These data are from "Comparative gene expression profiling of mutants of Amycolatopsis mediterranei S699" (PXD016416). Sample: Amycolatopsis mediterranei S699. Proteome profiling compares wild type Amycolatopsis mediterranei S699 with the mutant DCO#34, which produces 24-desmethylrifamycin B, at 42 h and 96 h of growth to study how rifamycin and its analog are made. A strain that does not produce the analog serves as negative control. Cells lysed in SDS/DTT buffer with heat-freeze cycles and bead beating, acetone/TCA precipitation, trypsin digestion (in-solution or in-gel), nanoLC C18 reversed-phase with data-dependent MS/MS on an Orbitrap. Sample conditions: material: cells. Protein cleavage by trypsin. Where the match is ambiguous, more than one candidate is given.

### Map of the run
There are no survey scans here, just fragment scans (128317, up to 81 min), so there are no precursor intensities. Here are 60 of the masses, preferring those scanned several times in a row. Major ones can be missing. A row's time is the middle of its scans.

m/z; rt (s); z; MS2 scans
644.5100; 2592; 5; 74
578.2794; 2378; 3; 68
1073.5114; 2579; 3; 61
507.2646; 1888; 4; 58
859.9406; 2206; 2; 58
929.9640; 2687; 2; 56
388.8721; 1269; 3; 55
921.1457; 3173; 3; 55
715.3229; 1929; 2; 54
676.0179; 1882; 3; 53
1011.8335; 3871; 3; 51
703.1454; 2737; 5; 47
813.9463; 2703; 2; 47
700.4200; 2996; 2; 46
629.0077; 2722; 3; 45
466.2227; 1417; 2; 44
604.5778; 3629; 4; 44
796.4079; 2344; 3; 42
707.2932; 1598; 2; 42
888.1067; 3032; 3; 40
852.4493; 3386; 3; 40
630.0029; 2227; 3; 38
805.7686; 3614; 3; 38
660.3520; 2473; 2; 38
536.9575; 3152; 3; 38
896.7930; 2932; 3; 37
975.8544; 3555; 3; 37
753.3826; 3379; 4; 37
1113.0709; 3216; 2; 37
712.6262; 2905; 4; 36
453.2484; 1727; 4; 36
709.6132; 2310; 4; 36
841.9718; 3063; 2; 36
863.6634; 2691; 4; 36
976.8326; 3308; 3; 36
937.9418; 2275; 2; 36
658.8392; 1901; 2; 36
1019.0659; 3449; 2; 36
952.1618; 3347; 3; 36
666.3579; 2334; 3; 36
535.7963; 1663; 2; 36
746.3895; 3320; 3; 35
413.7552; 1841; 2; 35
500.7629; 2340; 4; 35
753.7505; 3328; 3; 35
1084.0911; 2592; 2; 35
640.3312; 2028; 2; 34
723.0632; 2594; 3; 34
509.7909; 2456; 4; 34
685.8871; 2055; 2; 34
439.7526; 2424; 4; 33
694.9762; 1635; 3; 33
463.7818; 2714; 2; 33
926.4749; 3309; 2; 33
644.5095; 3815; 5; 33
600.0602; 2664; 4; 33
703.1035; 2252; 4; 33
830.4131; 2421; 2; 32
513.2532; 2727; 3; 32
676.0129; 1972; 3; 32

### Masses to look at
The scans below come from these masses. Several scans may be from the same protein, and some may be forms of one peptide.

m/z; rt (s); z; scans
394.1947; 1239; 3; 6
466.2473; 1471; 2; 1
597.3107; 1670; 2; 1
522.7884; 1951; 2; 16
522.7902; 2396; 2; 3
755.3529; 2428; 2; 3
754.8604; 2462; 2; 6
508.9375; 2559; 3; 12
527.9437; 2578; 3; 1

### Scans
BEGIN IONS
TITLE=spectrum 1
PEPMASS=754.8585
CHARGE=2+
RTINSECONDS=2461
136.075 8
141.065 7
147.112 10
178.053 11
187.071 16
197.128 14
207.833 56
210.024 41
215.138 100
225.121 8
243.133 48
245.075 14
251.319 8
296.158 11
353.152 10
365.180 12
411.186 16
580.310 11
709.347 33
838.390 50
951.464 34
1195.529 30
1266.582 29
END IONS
Match: ELADELEENGYVK
Confidence: confident
Alternatives: none close
Source protein: Fe-S cluster assembly ATP-binding protein (RAM_14390, A0A9R0U870)
Annotation: {"a2": 215.138, "y7": 838.390, "b2": 243.133, "y8": 951.464, "y6": 709.347, "y10": 1195.529, "y11": 1266.582, "AD internal": 187.071, "b4-H2O": 411.186, "DE internal": 245.075, "b3-H2O": 296.158, "y5": 580.310, "y1": 147.112, "b2-H2O": 225.121, "imm Y": 136.075}

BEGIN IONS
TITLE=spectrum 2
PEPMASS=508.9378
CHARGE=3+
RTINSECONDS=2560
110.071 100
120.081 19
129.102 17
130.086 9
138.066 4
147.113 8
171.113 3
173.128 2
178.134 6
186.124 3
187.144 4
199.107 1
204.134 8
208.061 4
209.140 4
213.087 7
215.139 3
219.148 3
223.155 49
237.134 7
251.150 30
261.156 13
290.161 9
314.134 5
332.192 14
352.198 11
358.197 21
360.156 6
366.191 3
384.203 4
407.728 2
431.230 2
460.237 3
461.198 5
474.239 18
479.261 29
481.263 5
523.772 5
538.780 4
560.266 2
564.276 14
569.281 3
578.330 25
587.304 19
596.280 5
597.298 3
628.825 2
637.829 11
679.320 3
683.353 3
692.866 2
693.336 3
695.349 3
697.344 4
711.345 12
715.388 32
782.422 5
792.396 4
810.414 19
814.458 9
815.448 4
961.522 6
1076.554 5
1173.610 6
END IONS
Match: HITPDFVHVFAGGK
Confidence: confident
Alternatives: none close
Source protein: Fe-S cluster assembly ATP-binding protein (RAM_14390, A0A9R0U870)
Annotation: {"imm H": 110.071, "a2": 223.155, "y7": 715.388, "b2": 251.150, "y5": 479.261, "y6": 578.330, "y7++": 358.197, "y11++": 587.304, "b7": 810.414, "imm F": 120.081, "b8++": 474.239, "y1-H2O": 129.102, "y4": 332.192, "b5": 564.276, "y3": 261.156, "b6": 711.345, "y12++": 637.829, "b3": 352.198, "y1-NH3": 130.086, "y8": 814.458, "y1": 147.113, "y2": 204.134, "VH internal": 237.134, "PD internal": 213.087, "PDF internal": 360.156, "y11": 1173.610, "y9": 961.522, "PDFVH internal": 596.280, "y10": 1076.554, "y9++": 481.263, "a7": 782.422, "b9++": 523.772, "TPD internal": 314.134, "VH-CO internal": 209.140, "b7-H2O": 792.396, "IT-CO internal": 187.144, "FVH internal": 384.203, "y10++": 538.780, "TP-CO internal": 171.113, "y2-H2O": 186.124, "b6-H2O": 693.336, "PDFVHV internal": 695.349, "a6": 683.353, "IT internal": 215.139, "y8++": 407.728, "y12-H2O++": 628.825, "TP internal": 199.107}

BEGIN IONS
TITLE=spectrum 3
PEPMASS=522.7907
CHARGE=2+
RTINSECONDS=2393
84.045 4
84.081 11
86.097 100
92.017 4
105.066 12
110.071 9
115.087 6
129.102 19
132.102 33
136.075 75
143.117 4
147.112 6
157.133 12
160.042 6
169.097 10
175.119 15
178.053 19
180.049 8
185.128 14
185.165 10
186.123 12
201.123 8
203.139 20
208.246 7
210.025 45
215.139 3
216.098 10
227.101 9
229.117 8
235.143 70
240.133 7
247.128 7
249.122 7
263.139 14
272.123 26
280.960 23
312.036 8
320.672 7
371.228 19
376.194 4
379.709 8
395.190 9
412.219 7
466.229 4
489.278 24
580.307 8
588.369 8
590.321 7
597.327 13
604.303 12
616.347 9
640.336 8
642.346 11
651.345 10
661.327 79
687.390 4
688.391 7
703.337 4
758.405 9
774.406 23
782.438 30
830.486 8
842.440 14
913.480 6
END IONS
Match: YVGKPEPAAL
Confidence: confident
Alternatives: none close
Source protein: Fe-S cluster assembly ATP-binding protein (RAM_14390, A0A9R0U870)
Annotation: {"imm L/I": 86.097, "imm Y": 136.075, "a2": 235.143, "y1": 132.102, "y8": 782.438, "y2": 203.139, "y4": 371.228, "b2": 263.139, "b8": 842.440, "y2-H2O": 185.128, "y6": 597.327, "imm K-NH3": 84.081, "PEPA internal": 395.190, "PAA internal": 240.133, "GKPE internal": 412.219, "b9": 913.480, "imm E-H2O": 84.045, "PEPAA internal": 466.229}

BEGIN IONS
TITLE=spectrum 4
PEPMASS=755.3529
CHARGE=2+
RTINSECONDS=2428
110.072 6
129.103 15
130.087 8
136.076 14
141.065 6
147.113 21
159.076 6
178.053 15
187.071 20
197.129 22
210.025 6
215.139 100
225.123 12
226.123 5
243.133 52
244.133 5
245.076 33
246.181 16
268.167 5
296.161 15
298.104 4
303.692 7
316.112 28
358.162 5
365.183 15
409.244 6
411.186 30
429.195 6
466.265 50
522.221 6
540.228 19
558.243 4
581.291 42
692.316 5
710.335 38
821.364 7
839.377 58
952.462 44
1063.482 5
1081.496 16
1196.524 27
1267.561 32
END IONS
Compared with scan 1, the neutral mass is about 0.99 Da heavier. The peaks in common include that scan's b2 and y1. Shifted by that mass: scan 1's y5 to 581.291, y6 to 710.335, y7 to 839.377, y8 to 952.462, y10 to 1196.524.
Match: ELADELEEN[Deamidated]GYVK
Confidence: confident
Alternatives: none close
Source protein: Fe-S cluster assembly ATP-binding protein (RAM_14390, A0A9R0U870)
Annotation: {"a2": 215.139, "y7": 839.377, "b2": 243.133, "y4": 466.265, "y8": 952.462, "y5": 581.291, "y6": 710.335, "DE internal": 245.076, "y11": 1267.561, "b4-H2O": 411.186, "ADE internal": 316.112, "y10": 1196.524, "y1": 147.113, "AD internal": 187.071, "b5-H2O": 540.228, "y9": 1081.496, "y2": 246.181, "y1-H2O": 129.103, "b3-H2O": 296.161, "imm Y": 136.076, "b2-H2O": 225.123, "y1-NH3": 130.087, "y7-H2O": 821.364, "AD-CO internal": 159.076, "y3": 409.244, "b4": 429.195, "y9-H2O": 1063.482, "DEL internal": 358.162, "b5": 558.243, "ADE-H2O internal": 298.104}

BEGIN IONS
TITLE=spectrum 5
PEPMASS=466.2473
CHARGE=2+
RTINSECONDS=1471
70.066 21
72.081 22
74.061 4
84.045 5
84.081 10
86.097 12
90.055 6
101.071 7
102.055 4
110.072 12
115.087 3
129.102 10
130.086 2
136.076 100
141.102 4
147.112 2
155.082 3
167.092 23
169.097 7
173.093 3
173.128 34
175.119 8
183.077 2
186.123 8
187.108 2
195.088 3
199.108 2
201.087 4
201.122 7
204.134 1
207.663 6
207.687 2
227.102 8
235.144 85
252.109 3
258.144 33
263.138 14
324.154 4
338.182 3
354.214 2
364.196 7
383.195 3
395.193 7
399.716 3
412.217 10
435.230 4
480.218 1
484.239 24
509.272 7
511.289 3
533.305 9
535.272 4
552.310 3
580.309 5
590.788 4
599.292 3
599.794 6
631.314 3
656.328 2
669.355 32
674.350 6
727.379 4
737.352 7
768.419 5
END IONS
Compared with scan 3, this peptide measures about 113.09 Da lighter. Recurring here: that scan's b2. Shifted by that mass: that scan's y2 to 90.055 (y1 here), y4 to 258.144 (y3 here), y6 to 484.239 (y5 here), y8 to 669.355 (y7 here).
Match: YVGKPEPAA
Confidence: probable
Alternatives: none close
Source protein: Fe-S cluster assembly ATP-binding protein (RAM_14390, A0A9R0U870)
Annotation: {"imm Y": 136.076, "a2": 235.144, "y3": 258.144, "y7": 669.355, "y5": 484.239, "imm V": 72.081, "imm P": 70.066, "b2": 263.138, "GKPE internal": 412.217, "imm K-NH3": 84.081, "GK internal": 186.123, "PE internal": 227.102, "PEPA internal": 395.193, "PA internal": 169.097, "y1": 90.055, "b6": 674.350, "y8": 768.419, "imm E-H2O": 84.045, "PA-CO internal": 141.102, "PEP internal": 324.154, "imm E": 102.055, "PE-CO internal": 199.108}

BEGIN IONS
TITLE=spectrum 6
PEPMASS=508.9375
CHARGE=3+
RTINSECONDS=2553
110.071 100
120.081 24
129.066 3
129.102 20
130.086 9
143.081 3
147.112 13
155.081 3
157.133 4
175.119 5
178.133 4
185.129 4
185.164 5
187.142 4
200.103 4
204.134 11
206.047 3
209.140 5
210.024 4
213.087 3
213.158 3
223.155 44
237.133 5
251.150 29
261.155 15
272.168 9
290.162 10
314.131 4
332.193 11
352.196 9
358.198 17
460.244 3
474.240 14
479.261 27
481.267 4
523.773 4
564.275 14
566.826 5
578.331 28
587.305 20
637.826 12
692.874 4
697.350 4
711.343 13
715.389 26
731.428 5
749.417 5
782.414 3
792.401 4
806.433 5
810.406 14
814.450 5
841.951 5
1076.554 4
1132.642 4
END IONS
Same precursor as scan 2 and at about the same time. The peaks in common include scan 2's y6, y7, y7++, y8, y9++, y10, y11++ and y12++.
Match: HITPDFVHVFAGGK
Confidence: confident
Alternatives: none close
Source protein: Fe-S cluster assembly ATP-binding protein (RAM_14390, A0A9R0U870)
Annotation: {"imm H": 110.071, "a2": 223.155, "b2": 251.150, "y6": 578.331, "y5": 479.261, "y7": 715.389, "imm F": 120.081, "y11++": 587.305, "y1-H2O": 129.102, "y7++": 358.198, "y3": 261.155, "b7": 810.406, "b8++": 474.240, "b5": 564.275, "b6": 711.343, "y1": 147.112, "y12++": 637.826, "y2": 204.134, "y4": 332.193, "y1-NH3": 130.086, "b3": 352.196, "VH internal": 237.133, "VH-CO internal": 209.140, "y8": 814.450, "y9++": 481.267, "b9++": 523.773, "TPD internal": 314.131, "y10": 1076.554, "b7-H2O": 792.401, "a7": 782.414, "PD internal": 213.087, "AG internal": 129.066}

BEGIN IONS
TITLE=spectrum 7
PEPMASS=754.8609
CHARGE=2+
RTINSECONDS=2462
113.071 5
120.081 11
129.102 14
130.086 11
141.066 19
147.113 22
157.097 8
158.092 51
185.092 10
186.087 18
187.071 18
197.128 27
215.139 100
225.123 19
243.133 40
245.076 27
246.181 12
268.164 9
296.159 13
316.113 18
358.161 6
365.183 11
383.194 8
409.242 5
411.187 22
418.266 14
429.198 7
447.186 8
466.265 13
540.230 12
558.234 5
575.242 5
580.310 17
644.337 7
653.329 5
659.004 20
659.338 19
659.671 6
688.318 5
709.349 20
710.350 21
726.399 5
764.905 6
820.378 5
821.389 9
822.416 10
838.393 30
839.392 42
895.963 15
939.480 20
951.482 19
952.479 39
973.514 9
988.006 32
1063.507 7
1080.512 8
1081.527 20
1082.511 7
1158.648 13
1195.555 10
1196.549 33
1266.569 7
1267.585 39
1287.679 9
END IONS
Same precursor as scan 1 and at about the same time. Recurring here: that scan's b2, y1, y5, y6, y7, y8, y10 and y11.
Match: ELADELEENGYVK
Confidence: confident
Alternatives: none close
Source protein: Fe-S cluster assembly ATP-binding protein (RAM_14390, A0A9R0U870)
Annotation: {"a2": 215.139, "b2": 243.133, "y7": 838.393, "y1": 147.113, "b4-H2O": 411.187, "y6": 709.349, "y8": 951.482, "b2-H2O": 225.123, "ADE internal": 316.113, "y5": 580.310, "y1-H2O": 129.102, "y4": 466.265, "b3-H2O": 296.159, "b5-H2O": 540.230, "y2": 246.181, "y1-NH3": 130.086, "y10": 1195.555, "y9": 1080.512, "y9-NH3": 1063.507, "b4": 429.198, "y11": 1266.569, "DEL internal": 358.161, "b5": 558.234, "y7-H2O": 820.378, "y3": 409.242}

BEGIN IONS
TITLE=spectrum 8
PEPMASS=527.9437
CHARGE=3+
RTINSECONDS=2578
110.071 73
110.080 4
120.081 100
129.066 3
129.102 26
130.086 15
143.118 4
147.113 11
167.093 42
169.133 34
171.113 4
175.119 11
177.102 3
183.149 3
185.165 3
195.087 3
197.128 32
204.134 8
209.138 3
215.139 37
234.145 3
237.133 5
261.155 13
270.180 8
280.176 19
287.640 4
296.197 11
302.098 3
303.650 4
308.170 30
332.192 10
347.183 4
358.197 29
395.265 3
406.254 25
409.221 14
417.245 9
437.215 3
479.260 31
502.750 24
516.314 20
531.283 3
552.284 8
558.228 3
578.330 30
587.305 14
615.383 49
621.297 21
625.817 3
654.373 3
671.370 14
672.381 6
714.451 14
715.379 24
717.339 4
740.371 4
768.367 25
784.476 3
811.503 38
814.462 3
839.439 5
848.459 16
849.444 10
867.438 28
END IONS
Compared with scan 2, the neutral mass is about 57.02 Da heavier. Shared peaks include scan 2's y3, y4, y5, y6, y7, y7++, y8 and y11++. Shifted by that mass: that scan's b2 to 308.170, b3 to 409.221, b5 to 621.297, b6 to 768.367, b7 to 867.438.
Match: H[Carbamidomethyl]ITPDFVHVFAGGK
Confidence: possible
Alternatives: [Carbamidomethyl]-HITPDFVHVFAGGK (unlikely)
The peaks do not settle the modification site.
Source protein: Fe-S cluster assembly ATP-binding protein (RAM_14390, A0A9R0U870)
Annotation for the leading candidate: {"imm F": 120.081, "imm H": 110.071, "a1": 167.093, "IT internal": 215.139, "IT-H2O internal": 197.128, "y5": 479.260, "y6": 578.330, "b2": 308.170, "y7++": 358.197, "b7": 867.438, "y1-H2O": 129.102, "b6": 768.367, "y7": 715.379, "b8++": 502.750, "b5": 621.297, "a2": 280.176, "y1-NH3": 130.086, "b3": 409.221, "y11++": 587.305, "y3": 261.155, "y1": 147.113, "y4": 332.192, "y2": 204.134, "b9++": 552.284, "a7": 839.439, "VH internal": 237.133, "a6": 740.371, "b10++": 625.817, "VH-CO internal": 209.138, "AG internal": 129.066, "y8": 814.462}

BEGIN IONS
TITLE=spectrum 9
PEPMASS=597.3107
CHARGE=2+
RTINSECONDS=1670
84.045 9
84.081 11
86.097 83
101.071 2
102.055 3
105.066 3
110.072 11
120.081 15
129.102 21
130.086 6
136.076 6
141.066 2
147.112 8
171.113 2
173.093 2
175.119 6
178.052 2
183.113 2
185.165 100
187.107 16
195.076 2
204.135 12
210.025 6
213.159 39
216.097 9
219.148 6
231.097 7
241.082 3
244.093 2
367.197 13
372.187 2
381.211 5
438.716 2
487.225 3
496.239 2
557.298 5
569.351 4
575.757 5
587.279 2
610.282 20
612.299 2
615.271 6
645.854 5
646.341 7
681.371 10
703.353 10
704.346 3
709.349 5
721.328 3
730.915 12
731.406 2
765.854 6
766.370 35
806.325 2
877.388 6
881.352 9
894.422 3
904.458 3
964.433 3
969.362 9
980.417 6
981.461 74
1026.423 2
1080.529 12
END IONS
Match: unidentified

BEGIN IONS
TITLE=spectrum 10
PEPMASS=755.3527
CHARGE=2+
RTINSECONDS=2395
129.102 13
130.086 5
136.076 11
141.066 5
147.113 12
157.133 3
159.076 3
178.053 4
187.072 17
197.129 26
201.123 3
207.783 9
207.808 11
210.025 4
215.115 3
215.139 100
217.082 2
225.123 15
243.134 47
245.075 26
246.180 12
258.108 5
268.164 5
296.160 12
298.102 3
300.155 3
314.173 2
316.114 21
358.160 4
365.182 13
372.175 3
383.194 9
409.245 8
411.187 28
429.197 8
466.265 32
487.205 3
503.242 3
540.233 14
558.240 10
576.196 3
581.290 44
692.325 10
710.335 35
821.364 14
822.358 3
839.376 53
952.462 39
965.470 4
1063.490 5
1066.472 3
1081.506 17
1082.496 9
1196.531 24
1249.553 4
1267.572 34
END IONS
The same precursor as scan 4. The peaks in common include scan 4's y4, y5, y6, y7, y8, y9, y10 and y11.
Match: ELADELEEN[Deamidated]GYVK
Confidence: confident
Alternatives: none close
Source protein: Fe-S cluster assembly ATP-binding protein (RAM_14390, A0A9R0U870)
Annotation: {"a2": 215.139, "y7": 839.376, "b2": 243.134, "y5": 581.290, "y8": 952.462, "y6": 710.335, "y11": 1267.572, "y4": 466.265, "b4-H2O": 411.187, "DE internal": 245.075, "y10": 1196.531, "ADE internal": 316.114, "y9": 1081.506, "AD internal": 187.072, "b2-H2O": 225.123, "b5-H2O": 540.233, "y7-H2O": 821.364, "y1-H2O": 129.102, "b3-H2O": 296.160, "y1": 147.113, "y2": 246.180, "imm Y": 136.076, "y6-H2O": 692.325, "b5": 558.240, "b4": 429.197, "y3": 409.245, "y9-H2O": 1063.490, "y1-NH3": 130.086, "DEL internal": 358.160, "y11-H2O": 1249.553, "y7-NH3": 822.358, "DELE internal": 487.205, "AD-CO internal": 159.076, "ADE-H2O internal": 298.102, "LAD internal": 300.155, "ELE internal": 372.175, "DE-CO internal": 217.082, "b3": 314.173}

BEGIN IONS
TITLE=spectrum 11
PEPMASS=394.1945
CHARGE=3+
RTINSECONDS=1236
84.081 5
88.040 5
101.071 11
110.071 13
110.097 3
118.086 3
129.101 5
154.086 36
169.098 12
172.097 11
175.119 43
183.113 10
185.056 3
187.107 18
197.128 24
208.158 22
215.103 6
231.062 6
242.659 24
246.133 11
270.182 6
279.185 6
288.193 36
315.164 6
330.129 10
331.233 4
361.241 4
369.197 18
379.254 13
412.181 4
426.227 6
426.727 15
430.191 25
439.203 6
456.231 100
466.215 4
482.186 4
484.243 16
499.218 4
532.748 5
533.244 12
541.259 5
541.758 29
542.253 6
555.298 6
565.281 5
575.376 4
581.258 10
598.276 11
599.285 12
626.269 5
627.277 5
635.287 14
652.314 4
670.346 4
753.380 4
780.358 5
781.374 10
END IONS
Match: no confident match

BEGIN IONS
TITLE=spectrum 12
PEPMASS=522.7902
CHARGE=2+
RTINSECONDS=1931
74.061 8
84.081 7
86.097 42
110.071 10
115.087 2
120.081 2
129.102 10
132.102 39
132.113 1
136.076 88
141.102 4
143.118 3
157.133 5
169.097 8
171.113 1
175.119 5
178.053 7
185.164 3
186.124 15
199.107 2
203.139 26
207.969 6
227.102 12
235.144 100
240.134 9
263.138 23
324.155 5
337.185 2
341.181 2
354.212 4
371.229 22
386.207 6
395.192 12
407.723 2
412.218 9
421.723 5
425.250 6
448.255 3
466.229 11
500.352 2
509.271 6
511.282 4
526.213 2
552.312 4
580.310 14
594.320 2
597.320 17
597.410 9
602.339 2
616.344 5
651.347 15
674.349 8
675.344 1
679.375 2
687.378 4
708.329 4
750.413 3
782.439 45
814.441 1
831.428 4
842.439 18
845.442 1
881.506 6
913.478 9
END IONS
The same precursor as scan 3, but 8 min earlier. Recurring here: scan 3's b2, b8, b9, y1, y2, y4, y6 and y8.
Match: YVGKPEPAAL
Confidence: confident
Alternatives: none close
Source protein: Fe-S cluster assembly ATP-binding protein (RAM_14390, A0A9R0U870)
Annotation: {"a2": 235.144, "imm Y": 136.076, "y8": 782.439, "imm L/I": 86.097, "y1": 132.102, "y2": 203.139, "b2": 263.138, "y4": 371.229, "b8": 842.439, "y6": 597.320, "GK internal": 186.124, "PE internal": 227.102, "PEPA internal": 395.192, "PEPAA internal": 466.229, "PAA internal": 240.134, "b9": 913.478, "GKPE internal": 412.218, "b6": 674.349, "PA internal": 169.097, "imm K-NH3": 84.081, "y9": 881.506, "b7++": 386.207, "b8++": 421.723, "PEP internal": 324.155, "PA-CO internal": 141.102, "b4": 448.255, "PE-CO internal": 199.107, "a8": 814.441}

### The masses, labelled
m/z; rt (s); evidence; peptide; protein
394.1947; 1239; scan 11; unknown; -
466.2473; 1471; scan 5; YVGKPEPAA; Fe-S cluster assembly ATP-binding protein (A0A9R0U870)
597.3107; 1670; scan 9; unknown; -
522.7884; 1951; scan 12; YVGKPEPAAL; Fe-S cluster assembly ATP-binding protein (A0A9R0U870)
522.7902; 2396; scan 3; YVGKPEPAAL; Fe-S cluster assembly ATP-binding protein (A0A9R0U870)
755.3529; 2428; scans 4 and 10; ELADELEEN[Deamidated]GYVK; Fe-S cluster assembly ATP-binding protein (A0A9R0U870)
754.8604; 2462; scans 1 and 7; ELADELEENGYVK; Fe-S cluster assembly ATP-binding protein (A0A9R0U870)
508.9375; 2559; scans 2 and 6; HITPDFVHVFAGGK; Fe-S cluster assembly ATP-binding protein (A0A9R0U870)
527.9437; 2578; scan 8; H[Carbamidomethyl]ITPDFVHVFAGGK (site uncertain); Fe-S cluster assembly ATP-binding protein (A0A9R0U870)

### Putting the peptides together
- Scans 1, 2, 3, 4, 5, 6, 7, 8, 10 and 12: 4 peptides of Fe-S cluster assembly ATP-binding protein (RAM_14390, A0A9R0U870). These scans cover residues 213-226 and 234-256 of its 256 residues.